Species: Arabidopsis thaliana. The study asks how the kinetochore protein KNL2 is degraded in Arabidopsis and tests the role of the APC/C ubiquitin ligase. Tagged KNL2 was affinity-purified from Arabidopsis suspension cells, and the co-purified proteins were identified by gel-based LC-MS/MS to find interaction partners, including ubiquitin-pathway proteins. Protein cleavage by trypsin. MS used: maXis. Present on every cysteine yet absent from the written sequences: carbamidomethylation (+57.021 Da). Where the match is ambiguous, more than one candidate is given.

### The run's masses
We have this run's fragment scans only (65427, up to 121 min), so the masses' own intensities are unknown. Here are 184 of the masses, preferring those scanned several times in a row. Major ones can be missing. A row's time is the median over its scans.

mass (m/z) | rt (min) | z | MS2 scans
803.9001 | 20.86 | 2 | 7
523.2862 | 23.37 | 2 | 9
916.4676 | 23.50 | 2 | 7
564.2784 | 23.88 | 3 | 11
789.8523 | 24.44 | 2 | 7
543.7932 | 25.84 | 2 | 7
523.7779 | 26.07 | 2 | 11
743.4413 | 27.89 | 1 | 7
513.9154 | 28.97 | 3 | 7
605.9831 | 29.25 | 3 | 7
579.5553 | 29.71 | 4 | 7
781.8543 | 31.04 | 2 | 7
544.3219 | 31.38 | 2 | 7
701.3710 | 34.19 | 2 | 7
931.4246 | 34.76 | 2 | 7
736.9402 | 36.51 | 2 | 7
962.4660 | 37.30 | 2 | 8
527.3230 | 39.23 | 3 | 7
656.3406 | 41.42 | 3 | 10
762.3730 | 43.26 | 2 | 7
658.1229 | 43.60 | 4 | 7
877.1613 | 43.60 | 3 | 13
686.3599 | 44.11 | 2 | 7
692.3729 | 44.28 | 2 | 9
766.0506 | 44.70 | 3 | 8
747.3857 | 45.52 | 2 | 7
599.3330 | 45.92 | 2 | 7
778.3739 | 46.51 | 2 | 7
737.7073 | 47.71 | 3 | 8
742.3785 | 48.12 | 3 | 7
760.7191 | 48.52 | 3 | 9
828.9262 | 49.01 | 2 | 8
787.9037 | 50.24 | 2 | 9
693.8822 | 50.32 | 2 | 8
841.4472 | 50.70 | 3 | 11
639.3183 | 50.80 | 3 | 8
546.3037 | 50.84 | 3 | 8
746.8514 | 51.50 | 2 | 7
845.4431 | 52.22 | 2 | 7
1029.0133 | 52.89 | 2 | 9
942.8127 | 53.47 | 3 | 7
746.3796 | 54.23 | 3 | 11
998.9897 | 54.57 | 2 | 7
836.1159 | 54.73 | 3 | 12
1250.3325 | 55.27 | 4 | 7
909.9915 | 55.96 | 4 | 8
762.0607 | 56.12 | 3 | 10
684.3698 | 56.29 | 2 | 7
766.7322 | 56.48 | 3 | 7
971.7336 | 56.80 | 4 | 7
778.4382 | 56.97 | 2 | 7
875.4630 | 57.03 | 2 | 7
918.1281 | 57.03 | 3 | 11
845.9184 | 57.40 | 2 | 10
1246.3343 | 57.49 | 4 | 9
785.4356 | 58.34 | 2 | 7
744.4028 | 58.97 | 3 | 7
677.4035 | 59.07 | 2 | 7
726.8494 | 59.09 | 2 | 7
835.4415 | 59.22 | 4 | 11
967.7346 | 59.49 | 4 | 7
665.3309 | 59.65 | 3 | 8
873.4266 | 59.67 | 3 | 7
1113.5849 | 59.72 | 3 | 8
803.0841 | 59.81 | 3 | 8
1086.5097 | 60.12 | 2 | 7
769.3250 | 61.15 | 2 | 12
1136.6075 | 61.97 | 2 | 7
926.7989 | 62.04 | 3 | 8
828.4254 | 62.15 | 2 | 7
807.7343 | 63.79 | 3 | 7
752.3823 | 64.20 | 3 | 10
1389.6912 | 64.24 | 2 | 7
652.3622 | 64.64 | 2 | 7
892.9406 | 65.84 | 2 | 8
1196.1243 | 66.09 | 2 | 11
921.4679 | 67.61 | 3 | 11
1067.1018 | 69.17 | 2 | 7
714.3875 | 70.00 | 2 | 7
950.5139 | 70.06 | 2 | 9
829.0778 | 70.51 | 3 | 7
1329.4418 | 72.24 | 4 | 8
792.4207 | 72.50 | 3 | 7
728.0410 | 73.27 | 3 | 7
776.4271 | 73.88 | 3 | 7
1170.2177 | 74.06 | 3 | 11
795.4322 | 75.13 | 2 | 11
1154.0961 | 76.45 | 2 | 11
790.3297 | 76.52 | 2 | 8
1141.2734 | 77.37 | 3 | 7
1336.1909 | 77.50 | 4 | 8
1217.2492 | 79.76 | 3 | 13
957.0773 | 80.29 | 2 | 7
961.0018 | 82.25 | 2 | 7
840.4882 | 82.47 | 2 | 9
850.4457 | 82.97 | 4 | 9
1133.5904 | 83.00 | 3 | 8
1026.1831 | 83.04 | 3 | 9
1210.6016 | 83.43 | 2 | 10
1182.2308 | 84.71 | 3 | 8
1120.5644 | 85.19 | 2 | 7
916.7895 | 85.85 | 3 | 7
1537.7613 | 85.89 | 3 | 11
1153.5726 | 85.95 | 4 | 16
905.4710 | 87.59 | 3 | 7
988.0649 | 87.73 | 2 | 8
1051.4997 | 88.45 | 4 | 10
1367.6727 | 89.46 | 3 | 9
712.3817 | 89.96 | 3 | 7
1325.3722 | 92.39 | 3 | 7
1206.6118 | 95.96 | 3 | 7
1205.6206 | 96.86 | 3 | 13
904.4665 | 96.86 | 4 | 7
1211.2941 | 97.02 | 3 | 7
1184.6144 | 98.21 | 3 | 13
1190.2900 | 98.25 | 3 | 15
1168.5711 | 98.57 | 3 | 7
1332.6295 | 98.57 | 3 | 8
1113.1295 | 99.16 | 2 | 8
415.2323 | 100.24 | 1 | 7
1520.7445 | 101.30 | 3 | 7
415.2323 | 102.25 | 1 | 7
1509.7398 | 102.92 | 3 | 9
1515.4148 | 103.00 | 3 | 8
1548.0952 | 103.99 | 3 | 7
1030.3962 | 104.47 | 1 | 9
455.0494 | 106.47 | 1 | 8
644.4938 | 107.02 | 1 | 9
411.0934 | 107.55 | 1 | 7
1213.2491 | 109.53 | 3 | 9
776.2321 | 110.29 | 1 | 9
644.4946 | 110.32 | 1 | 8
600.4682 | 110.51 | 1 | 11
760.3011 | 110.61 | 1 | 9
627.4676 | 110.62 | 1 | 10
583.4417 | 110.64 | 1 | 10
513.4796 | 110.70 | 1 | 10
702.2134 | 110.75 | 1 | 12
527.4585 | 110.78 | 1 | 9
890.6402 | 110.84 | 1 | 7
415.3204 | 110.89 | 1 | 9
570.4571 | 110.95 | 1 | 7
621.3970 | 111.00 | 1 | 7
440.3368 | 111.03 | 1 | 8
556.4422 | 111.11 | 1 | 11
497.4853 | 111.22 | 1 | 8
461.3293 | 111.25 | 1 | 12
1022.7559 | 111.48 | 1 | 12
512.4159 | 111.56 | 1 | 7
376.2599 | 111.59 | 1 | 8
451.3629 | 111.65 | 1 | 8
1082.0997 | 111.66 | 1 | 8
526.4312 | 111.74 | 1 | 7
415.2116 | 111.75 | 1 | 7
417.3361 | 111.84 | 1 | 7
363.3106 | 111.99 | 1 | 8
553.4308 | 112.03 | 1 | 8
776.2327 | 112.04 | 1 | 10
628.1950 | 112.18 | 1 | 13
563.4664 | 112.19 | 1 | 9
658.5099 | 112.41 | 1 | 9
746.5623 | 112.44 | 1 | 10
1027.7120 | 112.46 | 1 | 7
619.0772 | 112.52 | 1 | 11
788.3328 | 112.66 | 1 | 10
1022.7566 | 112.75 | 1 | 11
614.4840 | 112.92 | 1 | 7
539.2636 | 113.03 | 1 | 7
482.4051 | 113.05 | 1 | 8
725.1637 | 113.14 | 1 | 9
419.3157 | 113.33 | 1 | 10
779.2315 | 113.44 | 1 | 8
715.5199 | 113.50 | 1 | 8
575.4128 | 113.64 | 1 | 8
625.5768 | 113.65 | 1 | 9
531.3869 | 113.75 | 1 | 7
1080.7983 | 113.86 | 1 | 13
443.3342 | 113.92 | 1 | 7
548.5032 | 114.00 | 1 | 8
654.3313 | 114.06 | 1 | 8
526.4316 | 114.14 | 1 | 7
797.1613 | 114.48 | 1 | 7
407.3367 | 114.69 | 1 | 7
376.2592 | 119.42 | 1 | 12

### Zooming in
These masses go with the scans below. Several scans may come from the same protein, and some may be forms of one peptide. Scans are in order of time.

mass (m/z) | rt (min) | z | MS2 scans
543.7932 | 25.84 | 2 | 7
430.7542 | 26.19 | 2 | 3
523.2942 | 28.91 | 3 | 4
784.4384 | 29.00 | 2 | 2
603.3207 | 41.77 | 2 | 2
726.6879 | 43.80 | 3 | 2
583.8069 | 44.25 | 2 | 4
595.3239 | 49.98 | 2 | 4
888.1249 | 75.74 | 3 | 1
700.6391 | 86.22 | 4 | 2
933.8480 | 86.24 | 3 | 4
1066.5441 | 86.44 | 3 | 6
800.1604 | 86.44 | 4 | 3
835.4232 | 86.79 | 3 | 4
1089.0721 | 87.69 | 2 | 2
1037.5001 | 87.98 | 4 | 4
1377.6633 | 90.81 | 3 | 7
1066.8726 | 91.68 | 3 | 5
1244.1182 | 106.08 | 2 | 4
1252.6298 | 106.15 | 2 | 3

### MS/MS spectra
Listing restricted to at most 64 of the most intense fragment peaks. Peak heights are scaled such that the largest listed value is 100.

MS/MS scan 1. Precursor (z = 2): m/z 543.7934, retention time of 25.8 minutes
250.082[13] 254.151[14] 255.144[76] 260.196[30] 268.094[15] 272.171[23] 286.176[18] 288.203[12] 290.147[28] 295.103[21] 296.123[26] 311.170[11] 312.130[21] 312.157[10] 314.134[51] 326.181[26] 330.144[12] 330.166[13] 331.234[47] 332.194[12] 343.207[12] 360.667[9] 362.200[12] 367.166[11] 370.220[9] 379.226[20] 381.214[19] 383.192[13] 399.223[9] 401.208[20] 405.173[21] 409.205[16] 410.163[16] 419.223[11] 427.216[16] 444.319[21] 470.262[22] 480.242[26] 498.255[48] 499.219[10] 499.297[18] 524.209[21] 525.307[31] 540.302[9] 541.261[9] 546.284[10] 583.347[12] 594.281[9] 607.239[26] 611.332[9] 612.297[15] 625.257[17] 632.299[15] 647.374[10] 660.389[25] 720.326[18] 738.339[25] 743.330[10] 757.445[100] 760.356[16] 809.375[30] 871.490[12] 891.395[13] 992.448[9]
Peak annotations: 260.196 is y2 +LK | 331.234 is y3 +A | 444.319 is y4 +L | 660.389 is y6 +DT | 757.445 is y7 +P | 379.226 is y7(2+) | 871.490 is y8 +N | 330.144 is b3 +QSN | 370.220 is y7-H2O(2+) | 312.130 is b3-H2O | 410.163 is b4-NH3 | 524.209 is b5-H2O | 625.257 is b6-H2O | 738.339 is b7-H2O | 809.375 is b8-H2O | 286.176 is int TLA | 296.123 is int PDT-H2O | 312.157 is int DTL-H2O | 314.134 is int PDT | 330.166 is int DTL | 427.216 is int PDTL | 498.255 is int PDTLA
Peptide matches:
#1 QSNPDTLALK, 99%

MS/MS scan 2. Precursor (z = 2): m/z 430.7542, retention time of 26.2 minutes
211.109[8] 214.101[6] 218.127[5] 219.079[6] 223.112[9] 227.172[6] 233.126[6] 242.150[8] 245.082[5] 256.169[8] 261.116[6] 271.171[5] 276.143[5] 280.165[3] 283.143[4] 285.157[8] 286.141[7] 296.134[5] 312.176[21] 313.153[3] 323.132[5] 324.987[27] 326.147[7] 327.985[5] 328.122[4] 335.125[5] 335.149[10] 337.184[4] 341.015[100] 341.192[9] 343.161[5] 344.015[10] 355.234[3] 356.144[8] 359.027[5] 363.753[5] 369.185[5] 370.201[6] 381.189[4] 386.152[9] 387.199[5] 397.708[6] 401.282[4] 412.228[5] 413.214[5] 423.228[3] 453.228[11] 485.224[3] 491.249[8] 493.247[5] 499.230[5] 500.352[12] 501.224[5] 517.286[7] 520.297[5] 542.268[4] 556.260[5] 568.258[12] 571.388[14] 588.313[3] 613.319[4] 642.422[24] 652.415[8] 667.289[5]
Peak annotations: 401.282 is y3 +LLR | 500.352 is y4 +V | 571.388 is y5 +A | 642.422 is y6 +A | 219.079 is b2 +AM(+15.99) | 271.171 is y2-NH3
Peptide matches:
#1 AM(+15.99)AAVLLR, 90%

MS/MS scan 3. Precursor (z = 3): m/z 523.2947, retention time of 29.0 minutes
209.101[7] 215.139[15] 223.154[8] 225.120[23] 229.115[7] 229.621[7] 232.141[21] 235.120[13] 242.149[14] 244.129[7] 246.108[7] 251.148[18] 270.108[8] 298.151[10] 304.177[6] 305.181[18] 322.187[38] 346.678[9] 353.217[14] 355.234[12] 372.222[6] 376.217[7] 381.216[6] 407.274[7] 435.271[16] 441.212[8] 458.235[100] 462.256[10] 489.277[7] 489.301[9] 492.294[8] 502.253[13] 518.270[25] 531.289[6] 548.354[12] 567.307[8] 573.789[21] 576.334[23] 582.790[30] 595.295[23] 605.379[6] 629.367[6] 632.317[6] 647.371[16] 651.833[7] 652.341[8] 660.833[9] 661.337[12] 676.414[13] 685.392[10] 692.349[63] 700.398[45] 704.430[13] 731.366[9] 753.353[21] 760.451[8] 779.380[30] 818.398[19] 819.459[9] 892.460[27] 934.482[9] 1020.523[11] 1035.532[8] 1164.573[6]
Peak annotations: 232.141 is y2 +GR | 458.235 is y4 +PE | 229.621 is y4(2+) | 595.295 is y5 +H | 298.151 is y5(2+) | 692.349 is y6 +P | 346.678 is y6(2+) | 779.380 is y7 +S | 892.460 is y8 +L | 1020.523 is y9 +Q | 567.307 is y10(2+) +L | 322.187 is b3 +LAH | 435.271 is b4 +L | 548.354 is b5 +L | 676.414 is b6 +Q | 441.212 is y4-NH3 | 502.253 is y9-NH3(2+) | 304.177 is b3-H2O | 407.274 is a4 | 209.101 is int AH | 223.154 is int HL-CO | 235.120 is int PH | 242.149 is int LQ | 251.148 is int HL | 355.234 is int LLQ | 492.294 is int HLLQ
Peptide matches:
#1 LAHLLQLSPHPEGR, 99%

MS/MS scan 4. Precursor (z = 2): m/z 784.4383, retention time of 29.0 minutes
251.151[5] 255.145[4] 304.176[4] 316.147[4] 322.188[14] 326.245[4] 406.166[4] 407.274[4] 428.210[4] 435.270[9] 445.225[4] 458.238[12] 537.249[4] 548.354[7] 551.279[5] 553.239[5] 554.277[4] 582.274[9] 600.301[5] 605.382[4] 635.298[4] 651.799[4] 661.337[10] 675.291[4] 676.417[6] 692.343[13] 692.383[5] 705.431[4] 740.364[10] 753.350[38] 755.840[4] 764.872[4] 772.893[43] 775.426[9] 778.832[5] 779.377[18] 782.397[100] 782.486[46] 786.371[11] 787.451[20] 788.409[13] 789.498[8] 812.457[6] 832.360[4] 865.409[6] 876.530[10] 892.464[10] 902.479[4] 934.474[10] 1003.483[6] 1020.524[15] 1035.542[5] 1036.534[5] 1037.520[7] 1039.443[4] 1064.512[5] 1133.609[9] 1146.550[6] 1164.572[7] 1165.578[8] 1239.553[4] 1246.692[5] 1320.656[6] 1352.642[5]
The same neutral mass as scan 3, at another charge and at about the same time. Shared peaks include that scan's b4, b5, b6, y4, y6, y7, y8 and y9.
Peak annotations: 458.238 is y4 | 692.343 is y6 +PH | 779.377 is y7 +S | 892.464 is y8 +L | 1020.524 is y9 +Q | 1133.609 is y10 +L | 1246.692 is y11 +L | 692.383 is y12(2+) +H | 322.188 is b3 +LAH | 435.270 is b4 +L | 548.354 is b5 +L | 676.417 is b6 +Q | 789.498 is b7 +L | 876.530 is b8 +S | 1003.483 is y9-NH3 | 304.176 is b3-H2O | 407.274 is a4 | 775.426 is precursor-H2O(2+)
Peptide matches:
#1 LAHLLQLSPHPEGR, 99%

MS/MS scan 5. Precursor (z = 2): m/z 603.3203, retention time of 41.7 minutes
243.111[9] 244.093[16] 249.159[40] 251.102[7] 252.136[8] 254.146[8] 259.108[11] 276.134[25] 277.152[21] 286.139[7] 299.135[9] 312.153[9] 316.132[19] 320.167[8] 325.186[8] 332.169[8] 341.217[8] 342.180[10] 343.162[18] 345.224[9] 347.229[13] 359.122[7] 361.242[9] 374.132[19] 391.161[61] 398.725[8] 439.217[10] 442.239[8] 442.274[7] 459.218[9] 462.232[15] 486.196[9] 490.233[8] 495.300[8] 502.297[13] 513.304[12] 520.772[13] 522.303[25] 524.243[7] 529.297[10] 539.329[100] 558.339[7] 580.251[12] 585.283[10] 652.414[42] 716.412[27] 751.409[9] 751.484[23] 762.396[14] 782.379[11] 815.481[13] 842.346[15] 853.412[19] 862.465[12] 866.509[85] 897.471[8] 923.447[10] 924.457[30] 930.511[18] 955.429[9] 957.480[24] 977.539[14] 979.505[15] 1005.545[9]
Peak annotations: 716.412 is y6 | 815.481 is y7 +V | 930.511 is y8 +D | 276.134 is b2 +FQ | 391.161 is b3 +D | 490.233 is b4 +V | 442.274 is y4-CH4SO | 539.329 is y5-CH4SO | 652.414 is y6-CH4SO | 751.484 is y7-CH4SO | 866.509 is y8-CH4SO | 259.108 is b2-NH3 | 374.132 is b3-NH3 | 462.232 is a4
Peptide matches:
#1 FQDVLPAM(+15.99)IR, 90%

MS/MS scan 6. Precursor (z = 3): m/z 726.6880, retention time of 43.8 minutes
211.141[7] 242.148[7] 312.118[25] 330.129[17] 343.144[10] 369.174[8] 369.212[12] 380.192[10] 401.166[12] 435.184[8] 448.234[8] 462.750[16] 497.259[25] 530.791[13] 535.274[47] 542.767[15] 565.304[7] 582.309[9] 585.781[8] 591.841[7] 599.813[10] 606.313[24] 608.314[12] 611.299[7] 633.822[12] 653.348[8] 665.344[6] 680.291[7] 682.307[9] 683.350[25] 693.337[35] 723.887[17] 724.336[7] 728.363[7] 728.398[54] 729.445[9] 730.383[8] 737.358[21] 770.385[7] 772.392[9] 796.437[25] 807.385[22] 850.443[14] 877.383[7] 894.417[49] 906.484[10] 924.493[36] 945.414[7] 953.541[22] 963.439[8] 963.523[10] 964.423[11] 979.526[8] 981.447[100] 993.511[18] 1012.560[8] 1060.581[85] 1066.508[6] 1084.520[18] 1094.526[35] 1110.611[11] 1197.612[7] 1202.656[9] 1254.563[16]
Peak annotations: 448.234 is y4 | 535.274 is y5 +S | 606.313 is y6 +A | 693.337 is y7 +S | 807.385 is y8 +N | 894.417 is y9 +S | 981.447 is y10 +S | 1094.526 is y11 +L | 1254.563 is y12 +C | 380.192 is b3 +ELH | 683.350 is b6 +GVF | 796.437 is b7 +L | 924.493 is b8 +Q | 462.750 is b8(2+) | 1084.520 is b9 +C | 542.767 is b9(2+) | 1197.612 is b10 +L | 877.383 is y9-NH3 | 963.439 is y10-H2O | 964.423 is y10-NH3 | 665.344 is b6-H2O | 906.484 is b8-H2O | 1066.508 is b9-H2O | 633.822 is b11-H2O(2+) | 242.148 is int LQ
Peptide matches:
#1 ELHGVFLQCLSSNSASSDVK, 99%

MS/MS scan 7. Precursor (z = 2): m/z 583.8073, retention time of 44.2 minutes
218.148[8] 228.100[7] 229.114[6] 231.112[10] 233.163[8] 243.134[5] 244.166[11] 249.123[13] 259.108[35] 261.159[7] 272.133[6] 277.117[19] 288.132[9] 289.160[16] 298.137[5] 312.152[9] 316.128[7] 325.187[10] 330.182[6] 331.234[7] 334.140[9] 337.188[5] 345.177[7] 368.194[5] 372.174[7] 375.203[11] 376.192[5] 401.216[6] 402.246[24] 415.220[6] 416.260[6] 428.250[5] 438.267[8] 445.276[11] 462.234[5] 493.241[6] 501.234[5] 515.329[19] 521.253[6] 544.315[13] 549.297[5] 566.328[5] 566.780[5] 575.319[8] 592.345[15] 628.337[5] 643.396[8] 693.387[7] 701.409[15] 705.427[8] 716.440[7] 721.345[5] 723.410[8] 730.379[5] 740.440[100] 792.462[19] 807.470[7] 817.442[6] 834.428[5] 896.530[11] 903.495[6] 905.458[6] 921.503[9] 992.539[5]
Peak annotations: 218.148 is y2 +AK | 331.234 is y3 +L | 445.276 is y4 +N | 592.345 is y5 +F | 705.427 is y6 +L | 792.462 is y7 +S | 921.503 is y8 +E | 992.539 is y9 +A | 428.250 is y4-NH3 | 575.319 is y5-NH3 | 903.495 is y8-H2O | 228.100 is b3-H2O
Peptide matches:
#1 SSAESLFNLAK, 99%

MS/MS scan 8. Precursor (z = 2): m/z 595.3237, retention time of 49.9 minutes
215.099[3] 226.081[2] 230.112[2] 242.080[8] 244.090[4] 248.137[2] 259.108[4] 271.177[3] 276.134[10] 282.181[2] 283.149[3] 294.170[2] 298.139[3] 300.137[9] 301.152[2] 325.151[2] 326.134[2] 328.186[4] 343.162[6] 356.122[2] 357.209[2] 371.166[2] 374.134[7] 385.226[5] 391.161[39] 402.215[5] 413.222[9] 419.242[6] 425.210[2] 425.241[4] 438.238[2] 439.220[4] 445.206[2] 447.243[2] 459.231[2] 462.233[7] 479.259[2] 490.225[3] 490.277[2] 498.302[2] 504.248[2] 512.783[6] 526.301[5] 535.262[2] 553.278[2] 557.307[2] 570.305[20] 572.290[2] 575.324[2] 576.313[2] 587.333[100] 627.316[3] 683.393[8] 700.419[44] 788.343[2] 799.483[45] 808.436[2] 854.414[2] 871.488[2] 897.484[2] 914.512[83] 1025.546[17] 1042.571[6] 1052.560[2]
Against scan 5, the neutral mass is about 15.99 Da lighter. The peaks in common include scan 5's b2, b3 and b4. Moved by the same mass: that scan's y6 to 700.419, y7 to 799.483, y8 to 914.512.
Peak annotations: 419.242 is y3 +MIR | 490.277 is y4 +A | 587.333 is y5 +P | 294.170 is y5(2+) | 700.419 is y6 +L | 799.483 is y7 +V | 914.512 is y8 +D | 1042.571 is y9 +Q | 276.134 is b2 +FQ | 391.161 is b3 +D | 490.225 is b4 +V | 271.177 is y2-NH3 | 402.215 is y3-NH3 | 570.305 is y5-NH3 | 683.393 is y6-NH3 | 897.484 is y8-NH3 | 1025.546 is y9-NH3 | 512.783 is y9-H2O(2+) | 259.108 is b2-NH3 | 374.134 is b3-NH3 | 248.137 is a2 | 462.233 is a4 | 244.090 is int QD | 282.181 is int LPA | 300.137 is int PAM | 328.186 is int DVL | 343.162 is int QDV | 413.222 is int LPAM | 425.241 is int DVLP
Peptide matches:
#1 FQDVLPAMIR, 99%

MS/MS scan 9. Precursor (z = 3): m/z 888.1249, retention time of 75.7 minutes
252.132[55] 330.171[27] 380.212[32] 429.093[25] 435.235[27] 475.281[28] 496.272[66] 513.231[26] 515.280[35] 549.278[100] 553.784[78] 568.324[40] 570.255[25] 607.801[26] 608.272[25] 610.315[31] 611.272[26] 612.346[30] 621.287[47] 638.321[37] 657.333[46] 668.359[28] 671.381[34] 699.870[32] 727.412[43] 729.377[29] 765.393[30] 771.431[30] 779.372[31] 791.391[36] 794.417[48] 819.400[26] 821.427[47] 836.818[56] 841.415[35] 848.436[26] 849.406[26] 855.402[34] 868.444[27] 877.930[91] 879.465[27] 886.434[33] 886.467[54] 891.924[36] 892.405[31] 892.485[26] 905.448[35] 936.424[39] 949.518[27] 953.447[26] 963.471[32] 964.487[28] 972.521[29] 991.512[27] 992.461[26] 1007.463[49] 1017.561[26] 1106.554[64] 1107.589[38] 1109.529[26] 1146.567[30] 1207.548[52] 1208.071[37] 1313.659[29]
Peak annotations: 621.287 is y5 | 936.424 is y8 +DSL | 1007.463 is y9 +A | 1207.548 is y11 +AE | 612.346 is b5 | 727.412 is b13(2+)
Peptide matches:
#1 RQLVDIVGSMLQIAEADSLEESTR at M+2, 60%
#2 something else, 40%

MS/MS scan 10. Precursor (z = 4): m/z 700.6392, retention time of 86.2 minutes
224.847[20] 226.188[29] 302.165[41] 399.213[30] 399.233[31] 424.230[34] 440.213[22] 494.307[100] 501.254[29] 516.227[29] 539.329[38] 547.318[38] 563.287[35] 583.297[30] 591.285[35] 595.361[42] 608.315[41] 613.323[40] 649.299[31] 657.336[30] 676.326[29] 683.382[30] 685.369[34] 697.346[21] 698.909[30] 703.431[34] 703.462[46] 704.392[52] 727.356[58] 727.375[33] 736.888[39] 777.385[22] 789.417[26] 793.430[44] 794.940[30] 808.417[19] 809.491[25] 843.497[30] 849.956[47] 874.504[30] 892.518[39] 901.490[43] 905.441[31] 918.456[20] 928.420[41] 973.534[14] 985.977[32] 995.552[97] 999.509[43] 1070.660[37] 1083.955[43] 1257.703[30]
Peak annotations: 494.307 is y4 | 595.361 is y5 +T | 809.491 is y7 +TL | 995.552 is y9 +GE | 1257.703 is y11 +YV | 736.888 is y13(2+) +SQ | 793.430 is y14(2+) +L | 676.326 is b6 | 789.417 is b7 +L | 440.213 is b4-H2O
Peptide matches:
#1 LQESAFLILAQLSQYVGETLTPHIK, 90%

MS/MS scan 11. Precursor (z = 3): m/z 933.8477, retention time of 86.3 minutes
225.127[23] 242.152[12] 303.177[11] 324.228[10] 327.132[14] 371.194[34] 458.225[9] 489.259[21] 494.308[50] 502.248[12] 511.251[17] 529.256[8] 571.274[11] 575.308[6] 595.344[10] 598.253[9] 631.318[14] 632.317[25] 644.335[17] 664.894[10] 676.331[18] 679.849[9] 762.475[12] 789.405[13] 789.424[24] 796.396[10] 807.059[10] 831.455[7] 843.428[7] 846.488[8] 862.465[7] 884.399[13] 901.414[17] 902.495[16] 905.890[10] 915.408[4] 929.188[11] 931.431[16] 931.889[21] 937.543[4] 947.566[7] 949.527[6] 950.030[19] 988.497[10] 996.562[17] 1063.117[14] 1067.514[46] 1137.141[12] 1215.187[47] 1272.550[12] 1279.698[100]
The same neutral mass as scan 10, at another charge and at about the same time. Recurring here: scan 10's b6, b7 and y4.
Peak annotations: 494.308 is y4 | 949.527 is y17(2+) | 1215.187 is y22(2+) | 1279.698 is y23(2+) +E | 242.152 is b2 +LQ | 371.194 is b3 +E | 458.225 is b4 +S | 529.256 is b5 +A | 676.331 is b6 +F | 789.405 is b7 +L | 902.495 is b8 +I | 225.127 is b2-NH3 | 511.251 is b5-H2O
Peptide matches:
#1 LQESAFLILAQLSQYVGETLTPHIK, 90%

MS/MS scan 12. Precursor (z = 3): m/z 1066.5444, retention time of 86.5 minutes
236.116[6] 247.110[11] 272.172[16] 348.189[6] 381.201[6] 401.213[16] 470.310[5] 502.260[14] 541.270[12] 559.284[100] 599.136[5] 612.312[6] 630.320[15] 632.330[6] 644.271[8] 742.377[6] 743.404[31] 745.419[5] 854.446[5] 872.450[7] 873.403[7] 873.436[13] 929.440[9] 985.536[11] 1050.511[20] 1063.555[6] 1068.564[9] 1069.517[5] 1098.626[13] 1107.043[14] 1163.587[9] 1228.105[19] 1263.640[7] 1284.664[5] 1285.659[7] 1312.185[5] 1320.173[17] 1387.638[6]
Peak annotations: 272.172 is y2 +PR | 401.213 is y3 +E | 502.260 is y4 +T | 559.284 is y5 +G | 630.320 is y6 +A | 743.404 is y7 +L | 872.450 is y8 +E | 985.536 is y9 +I | 1098.626 is y10 +L | 873.436 is b8 | 541.270 is y5-H2O | 612.312 is y6-H2O | 854.446 is y8-H2O | 1068.564 is y20-H2O(2+)
Peptide matches:
#1 TLTESLNNGNEATAQEALELLIELAGTEPR, 90%

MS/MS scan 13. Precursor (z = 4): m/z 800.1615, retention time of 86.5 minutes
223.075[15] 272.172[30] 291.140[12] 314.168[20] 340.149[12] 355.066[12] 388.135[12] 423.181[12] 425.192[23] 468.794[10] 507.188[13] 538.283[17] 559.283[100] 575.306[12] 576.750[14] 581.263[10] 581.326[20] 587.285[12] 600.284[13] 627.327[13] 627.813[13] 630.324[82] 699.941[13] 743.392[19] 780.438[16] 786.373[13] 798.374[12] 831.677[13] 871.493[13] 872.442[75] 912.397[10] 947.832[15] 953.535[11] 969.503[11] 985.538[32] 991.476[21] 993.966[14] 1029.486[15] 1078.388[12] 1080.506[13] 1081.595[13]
Same neutral mass as scan 12, at another charge and at about the same time. Shared peaks include scan 12's y2, y5, y6, y7, y8 and y9.
Peak annotations: 272.172 is y2 +PR | 559.283 is y5 +GTE | 630.324 is y6 +A | 743.392 is y7 +L | 872.442 is y8 +E | 985.538 is y9 +I | 1081.595 is y10-NH3 | 627.327 is b6-H2O
Peptide matches:
#1 TLTESLNNGNEATAQEALELLIELAGTEPR, 60%
#2 something else, 40%

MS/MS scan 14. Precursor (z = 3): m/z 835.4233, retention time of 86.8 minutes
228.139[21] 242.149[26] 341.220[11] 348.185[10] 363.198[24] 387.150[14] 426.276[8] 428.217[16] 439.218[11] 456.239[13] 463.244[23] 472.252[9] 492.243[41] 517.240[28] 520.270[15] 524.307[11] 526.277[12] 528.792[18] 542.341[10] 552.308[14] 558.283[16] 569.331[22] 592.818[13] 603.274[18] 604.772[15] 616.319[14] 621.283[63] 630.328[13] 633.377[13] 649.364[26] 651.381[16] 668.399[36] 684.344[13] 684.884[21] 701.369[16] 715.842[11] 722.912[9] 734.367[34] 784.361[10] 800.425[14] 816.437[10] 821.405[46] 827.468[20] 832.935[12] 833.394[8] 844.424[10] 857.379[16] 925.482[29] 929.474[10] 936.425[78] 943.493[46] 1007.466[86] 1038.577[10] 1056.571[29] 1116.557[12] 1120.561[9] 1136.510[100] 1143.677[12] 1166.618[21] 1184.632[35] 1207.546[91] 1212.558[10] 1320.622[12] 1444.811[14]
Peak annotations: 363.198 is y3 +STR | 492.243 is y4 +E | 621.283 is y5 +E | 734.367 is y6 +L | 821.405 is y7 +S | 936.425 is y8 +D | 1007.466 is y9 +A | 1136.510 is y10 +E | 1207.546 is y11 +A | 1320.622 is y12 +I | 242.149 is b2 +QL | 341.220 is b3 +V | 456.239 is b4 +D | 569.331 is b5 +I | 668.399 is b6 +V | 943.493 is b9 +GSM | 1056.571 is b10 +L | 1184.632 is b11 +Q | 603.274 is y5-H2O | 715.842 is y13-H2O(2+) | 439.218 is b4-NH3 | 552.308 is b5-NH3 | 651.381 is b6-NH3 | 925.482 is b9-H2O | 1038.577 is b10-H2O | 1166.618 is b11-H2O | 387.150 is int AEAD
Peptide matches:
#1 QLVDIVGSMLQIAEADSLEESTR, 99%

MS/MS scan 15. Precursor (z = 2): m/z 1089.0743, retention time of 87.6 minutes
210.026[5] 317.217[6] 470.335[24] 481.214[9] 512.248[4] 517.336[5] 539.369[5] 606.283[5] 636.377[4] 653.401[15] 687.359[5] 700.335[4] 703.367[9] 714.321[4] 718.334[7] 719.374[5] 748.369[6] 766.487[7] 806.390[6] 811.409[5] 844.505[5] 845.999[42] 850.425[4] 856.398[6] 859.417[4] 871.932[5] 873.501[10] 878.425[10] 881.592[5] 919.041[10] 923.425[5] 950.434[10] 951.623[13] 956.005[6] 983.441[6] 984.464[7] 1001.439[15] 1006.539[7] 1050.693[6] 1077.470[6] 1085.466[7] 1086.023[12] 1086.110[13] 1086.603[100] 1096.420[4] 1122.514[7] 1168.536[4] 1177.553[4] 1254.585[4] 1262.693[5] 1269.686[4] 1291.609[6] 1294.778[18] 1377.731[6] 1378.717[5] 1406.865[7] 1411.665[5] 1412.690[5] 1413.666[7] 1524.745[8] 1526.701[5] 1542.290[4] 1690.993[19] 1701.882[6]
Peak annotations: 606.283 is y5 | 950.434 is y8 +CLA | 1177.553 is y10 +VQ | 1411.665 is y12 +SF | 1524.745 is y13 +I | 653.401 is b7 | 766.487 is b8 +I | 636.377 is b7-NH3
Peptide matches:
#1 IAALNAVISFVQCLANSTER, 90%

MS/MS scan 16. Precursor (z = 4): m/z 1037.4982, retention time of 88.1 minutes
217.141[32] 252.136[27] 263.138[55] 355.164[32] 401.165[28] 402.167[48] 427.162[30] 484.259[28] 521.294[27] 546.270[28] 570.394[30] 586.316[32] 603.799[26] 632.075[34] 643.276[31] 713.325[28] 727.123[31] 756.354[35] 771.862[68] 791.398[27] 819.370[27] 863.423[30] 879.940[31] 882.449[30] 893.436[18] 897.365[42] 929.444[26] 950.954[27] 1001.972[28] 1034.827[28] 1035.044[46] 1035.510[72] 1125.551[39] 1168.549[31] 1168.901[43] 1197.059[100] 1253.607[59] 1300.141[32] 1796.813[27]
Peak annotations: 546.270 is y4 | 1168.549 is y21(2+) | 1197.059 is y22(2+) +G | 1253.607 is y23(2+) +L | 1168.901 is y32(3+) | 401.165 is b4 | 643.276 is b6 +NQ | 756.354 is b7 +L
Peptide matches:
#1 (+42.01)-ASEANQLQQAQLAM(+15.99)VLGSDSAPFETLISHLMSSSNEQR, 60%
#2 something else, 40%

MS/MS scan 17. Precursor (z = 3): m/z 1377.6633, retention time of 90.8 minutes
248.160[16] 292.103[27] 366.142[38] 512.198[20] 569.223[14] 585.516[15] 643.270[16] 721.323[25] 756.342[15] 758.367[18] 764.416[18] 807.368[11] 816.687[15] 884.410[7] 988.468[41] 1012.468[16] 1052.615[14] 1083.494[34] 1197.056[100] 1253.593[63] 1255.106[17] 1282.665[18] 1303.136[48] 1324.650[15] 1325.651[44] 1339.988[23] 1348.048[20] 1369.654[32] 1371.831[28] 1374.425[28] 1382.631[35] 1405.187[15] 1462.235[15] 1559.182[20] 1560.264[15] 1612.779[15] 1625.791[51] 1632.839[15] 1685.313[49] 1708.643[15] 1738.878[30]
Peak annotations: 807.368 is y7 | 988.468 is y17(2+) | 1197.056 is y22(2+) | 1253.593 is y23(2+) +L | 1303.136 is y24(2+) +V | 1560.264 is y29(2+) | 1339.988 is y37(3+) | 643.270 is b6 | 756.342 is b7 +L | 884.410 is b8 +Q | 1012.468 is b9 +Q | 1083.494 is b10 +A | 1324.650 is b12 +QL | 1625.791 is b15 +AMV | 1738.878 is b16 +L
Peptide matches:
#1 (+42.01)-ASEANQLQQAQLAMVLGSDSAPFETLISHLMSSSNEQR, 90%

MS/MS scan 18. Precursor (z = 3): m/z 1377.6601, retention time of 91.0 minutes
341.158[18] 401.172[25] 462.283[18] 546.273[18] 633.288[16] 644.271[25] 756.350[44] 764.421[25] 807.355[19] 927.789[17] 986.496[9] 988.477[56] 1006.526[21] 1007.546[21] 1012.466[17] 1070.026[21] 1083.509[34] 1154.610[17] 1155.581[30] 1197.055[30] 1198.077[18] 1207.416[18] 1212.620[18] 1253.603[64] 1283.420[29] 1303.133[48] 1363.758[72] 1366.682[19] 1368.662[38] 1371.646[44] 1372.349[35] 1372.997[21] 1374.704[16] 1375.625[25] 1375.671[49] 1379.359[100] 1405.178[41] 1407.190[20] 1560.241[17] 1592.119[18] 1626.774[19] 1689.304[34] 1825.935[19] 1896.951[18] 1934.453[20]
Same precursor as scan 17 and at about the same time. Recurring here: that scan's b9, b10, y7, y17(2+), y22(2+), y23(2+), y24(2+) and y29(2+).
Peak annotations: 546.273 is y4 | 633.288 is y5 +S | 807.355 is y7 +SS | 988.477 is y17(2+) | 1197.055 is y22(2+) | 1253.603 is y23(2+) +L | 1303.133 is y24(2+) +V | 1368.662 is y25(2+) +M | 1560.241 is y29(2+) | 401.172 is b4 | 756.350 is b7 +NQL | 1012.466 is b9 +QQ | 1083.509 is b10 +A | 1371.646 is precursor-H2O(3+)
Peptide matches:
#1 (+42.01)-ASEANQLQQAQLAMVLGSDSAPFETLISHLMSSSNEQR, 90%

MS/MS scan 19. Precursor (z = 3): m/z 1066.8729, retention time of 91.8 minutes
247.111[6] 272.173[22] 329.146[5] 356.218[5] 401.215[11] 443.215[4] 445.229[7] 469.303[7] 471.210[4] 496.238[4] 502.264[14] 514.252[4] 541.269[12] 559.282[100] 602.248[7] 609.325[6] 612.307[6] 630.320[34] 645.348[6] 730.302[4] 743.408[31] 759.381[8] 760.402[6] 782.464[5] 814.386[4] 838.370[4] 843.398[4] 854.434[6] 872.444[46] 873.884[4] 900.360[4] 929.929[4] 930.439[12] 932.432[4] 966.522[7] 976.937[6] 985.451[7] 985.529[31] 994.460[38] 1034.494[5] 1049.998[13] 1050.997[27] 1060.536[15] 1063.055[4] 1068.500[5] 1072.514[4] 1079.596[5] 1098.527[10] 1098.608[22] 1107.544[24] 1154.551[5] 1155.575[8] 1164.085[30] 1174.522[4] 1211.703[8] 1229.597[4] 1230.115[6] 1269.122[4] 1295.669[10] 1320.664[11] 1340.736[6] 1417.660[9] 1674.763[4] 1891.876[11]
Against scan 12, this peptide measures about 0.99 Da heavier. Shared peaks include that scan's y3, y4, y5, y6, y7, y8, y9 and y10.
Peak annotations: 272.173 is y2 +PR | 401.215 is y3 +E | 502.264 is y4 +T | 559.282 is y5 +G | 630.320 is y6 +A | 743.408 is y7 +L | 872.444 is y8 +E | 985.529 is y9 +I | 1098.608 is y10 +L | 1211.703 is y11 +L | 1340.736 is y12 +E | 445.229 is b4 | 645.348 is b6 +SL | 759.381 is b7 +N | 1174.522 is b11 | 1417.660 is b14 +ATA | 1674.763 is b16 +QE | 541.269 is y5-H2O | 612.307 is y6-H2O | 854.434 is y8-H2O | 1269.122 is y24-NH3(2+) | 514.252 is b5-H2O | 329.146 is int AQE | 356.218 is int LEL | 443.215 is int EALE | 469.303 is int LELL
Peptide matches:
#1 TLTESLNN(+0.98)GNEATAQEALELLIELAGTEPR, 70%
#2 TLTESLNNGN(+0.98)EATAQEALELLIELAGTEPR, 25%

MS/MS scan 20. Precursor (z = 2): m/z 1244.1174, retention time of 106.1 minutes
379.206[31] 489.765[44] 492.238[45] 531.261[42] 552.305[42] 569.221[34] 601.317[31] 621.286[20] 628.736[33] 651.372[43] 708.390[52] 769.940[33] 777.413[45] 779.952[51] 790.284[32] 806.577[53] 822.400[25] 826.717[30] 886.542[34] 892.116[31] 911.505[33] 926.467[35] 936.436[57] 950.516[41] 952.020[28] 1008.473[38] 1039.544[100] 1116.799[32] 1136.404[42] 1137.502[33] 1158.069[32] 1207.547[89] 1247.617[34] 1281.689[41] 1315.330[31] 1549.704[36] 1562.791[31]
Against scan 14, this peptide measures about 17.03 Da lighter. The peaks in common include that scan's y4, y5, y8 and y11. Moved by the same mass: that scan's b5 to 552.305, b6 to 651.372, b9 to 926.467, b10 to 1039.544.
Peak annotations: 492.238 is y4 | 621.286 is y5 +E | 936.436 is y8 +DSL | 1207.547 is y11 +AEA | 552.305 is b5 | 651.372 is b6 +V | 708.390 is b7 +G | 926.467 is b9 +SM | 1039.544 is b10 +L | 777.413 is b8-H2O
Peptide matches:
#1 (-17.03)-QLVDIVGSMLQIAEADSLEESTR, 90%

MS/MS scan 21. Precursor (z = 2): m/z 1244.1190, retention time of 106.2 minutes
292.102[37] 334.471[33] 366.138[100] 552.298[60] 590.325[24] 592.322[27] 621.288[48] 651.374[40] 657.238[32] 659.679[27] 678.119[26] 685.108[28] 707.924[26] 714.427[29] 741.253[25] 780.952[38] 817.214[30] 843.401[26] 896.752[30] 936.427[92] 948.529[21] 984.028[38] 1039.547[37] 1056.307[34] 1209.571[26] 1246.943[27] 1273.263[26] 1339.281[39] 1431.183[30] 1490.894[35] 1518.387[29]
The same precursor as scan 20 and at about the same time. Shared peaks include that scan's b5, b6, b10, y5 and y8.
Peak annotations: 621.288 is y5 | 936.427 is y8 +DSL | 552.298 is b5 | 651.374 is b6 +V | 1039.547 is b10
Peptide matches:
#1 (-17.03)-QLVDIVGSMLQIAEADSLEESTR, 60%
#2 something else, 40%

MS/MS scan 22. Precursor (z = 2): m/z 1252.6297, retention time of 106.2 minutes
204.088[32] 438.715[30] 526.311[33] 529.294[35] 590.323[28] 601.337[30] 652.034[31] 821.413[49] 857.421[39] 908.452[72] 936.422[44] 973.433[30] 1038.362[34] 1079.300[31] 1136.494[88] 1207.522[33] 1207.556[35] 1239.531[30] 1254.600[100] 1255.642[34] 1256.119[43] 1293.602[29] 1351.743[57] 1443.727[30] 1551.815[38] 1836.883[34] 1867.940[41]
Same neutral mass as scan 14, in a different charge state, but 19 min later. Shared peaks include scan 14's y7, y8, y10 and y11.
Peak annotations: 821.413 is y7 | 936.422 is y8 +D | 1136.494 is y10 +EA | 1207.556 is y11 +A | 1836.883 is y17 | 1351.743 is b13-NH3 | 1551.815 is b15-NH3
Peptide matches:
#1 QLVDIVGSMLQIAEADSLEESTR, 60%
#2 something else, 40%

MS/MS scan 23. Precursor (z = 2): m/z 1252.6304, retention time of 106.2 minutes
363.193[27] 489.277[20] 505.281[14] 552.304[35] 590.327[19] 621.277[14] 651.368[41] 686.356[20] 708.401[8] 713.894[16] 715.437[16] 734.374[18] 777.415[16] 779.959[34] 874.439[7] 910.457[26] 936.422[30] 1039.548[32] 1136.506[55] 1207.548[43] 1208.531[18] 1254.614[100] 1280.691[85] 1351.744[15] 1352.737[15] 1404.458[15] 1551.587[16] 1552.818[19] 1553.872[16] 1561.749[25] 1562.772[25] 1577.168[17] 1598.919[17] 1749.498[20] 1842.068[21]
Same neutral mass as scan 14, at another charge, but 19 min later. The peaks in common include that scan's y3, y5, y6, y8, y10 and y11.
Peak annotations: 363.193 is y3 +STR | 621.277 is y5 +EE | 734.374 is y6 +L | 936.422 is y8 +DS | 1136.506 is y10 +EA | 1207.548 is y11 +A | 1561.749 is y14 +LQI | 552.304 is b5-NH3 | 651.368 is b6-NH3 | 708.401 is b7-NH3 | 1039.548 is b10-NH3 | 1280.691 is b12-NH3 | 1351.744 is b13-NH3 | 1352.737 is b13-NH3+i
Peptide matches:
#1 QLVDIVGSMLQIAEADSLEESTR, 90%

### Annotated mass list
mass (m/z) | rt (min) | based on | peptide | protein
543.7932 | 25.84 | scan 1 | QSNPDTLALK | Emb2734 (A0A178UQ41)
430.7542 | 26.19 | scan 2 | AM(+15.99)AAVLLR | Emb2734 (A0A178UQ41)
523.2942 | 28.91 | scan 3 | LAHLLQLSPHPEGR | Emb2734 (A0A178UQ41)
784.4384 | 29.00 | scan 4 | LAHLLQLSPHPEGR | Emb2734 (A0A178UQ41)
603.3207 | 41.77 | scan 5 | FQDVLPAM(+15.99)IR | Emb2734 (A0A178UQ41)
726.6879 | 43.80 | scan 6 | ELHGVFLQCLSSNSASSDVK | Emb2734 (A0A178UQ41)
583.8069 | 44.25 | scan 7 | SSAESLFNLAK | Emb2734 (A0A178UQ41)
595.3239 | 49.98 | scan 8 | FQDVLPAMIR | Emb2734 (A0A178UQ41)
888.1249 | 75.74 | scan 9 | RQLVDIVGSMLQIAEADSLEESTR at M+2 (uncertain) | Emb2734 (A0A178UQ41), if the peptide is right
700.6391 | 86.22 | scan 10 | LQESAFLILAQLSQYVGETLTPHIK | Emb2734 (A0A178UQ41)
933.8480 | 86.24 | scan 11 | LQESAFLILAQLSQYVGETLTPHIK | Emb2734 (A0A178UQ41)
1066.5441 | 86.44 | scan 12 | TLTESLNNGNEATAQEALELLIELAGTEPR | Emb2734 (A0A178UQ41)
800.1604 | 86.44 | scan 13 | TLTESLNNGNEATAQEALELLIELAGTEPR (uncertain) | Emb2734 (A0A178UQ41), if the peptide is right
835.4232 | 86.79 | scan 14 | QLVDIVGSMLQIAEADSLEESTR | Emb2734 (A0A178UQ41)
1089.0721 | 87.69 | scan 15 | IAALNAVISFVQCLANSTER | Emb2734 (A0A178UQ41)
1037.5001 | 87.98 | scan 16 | (+42.01)-ASEANQLQQAQLAM(+15.99)VLGSDSAPFETLISHLMSSSNEQR (uncertain) | Emb2734 (A0A178UQ41), if the peptide is right
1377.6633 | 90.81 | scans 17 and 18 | (+42.01)-ASEANQLQQAQLAMVLGSDSAPFETLISHLMSSSNEQR | Emb2734 (A0A178UQ41)
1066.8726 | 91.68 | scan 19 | TLTESLNN(+0.98)GNEATAQEALELLIELAGTEPR (site uncertain) | Emb2734 (A0A178UQ41)
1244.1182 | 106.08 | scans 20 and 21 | (-17.03)-QLVDIVGSMLQIAEADSLEESTR | Emb2734 (A0A178UQ41)
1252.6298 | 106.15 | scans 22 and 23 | QLVDIVGSMLQIAEADSLEESTR | Emb2734 (A0A178UQ41)

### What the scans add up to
- Scans 1, 2, 3, 4, 5, 6, 7, 8, 10, 11, 12, 14, 15, 17, 18, 19, 20 and 23: 11 peptides of Emb2734 (AXX17_At5g19740, A0A178UQ41). These scans cover residues 2-82, 159-223, 226-265 and 270-292 of its 1116 residues. Scans 9, 13, 16, 21 and 22 may belong here too.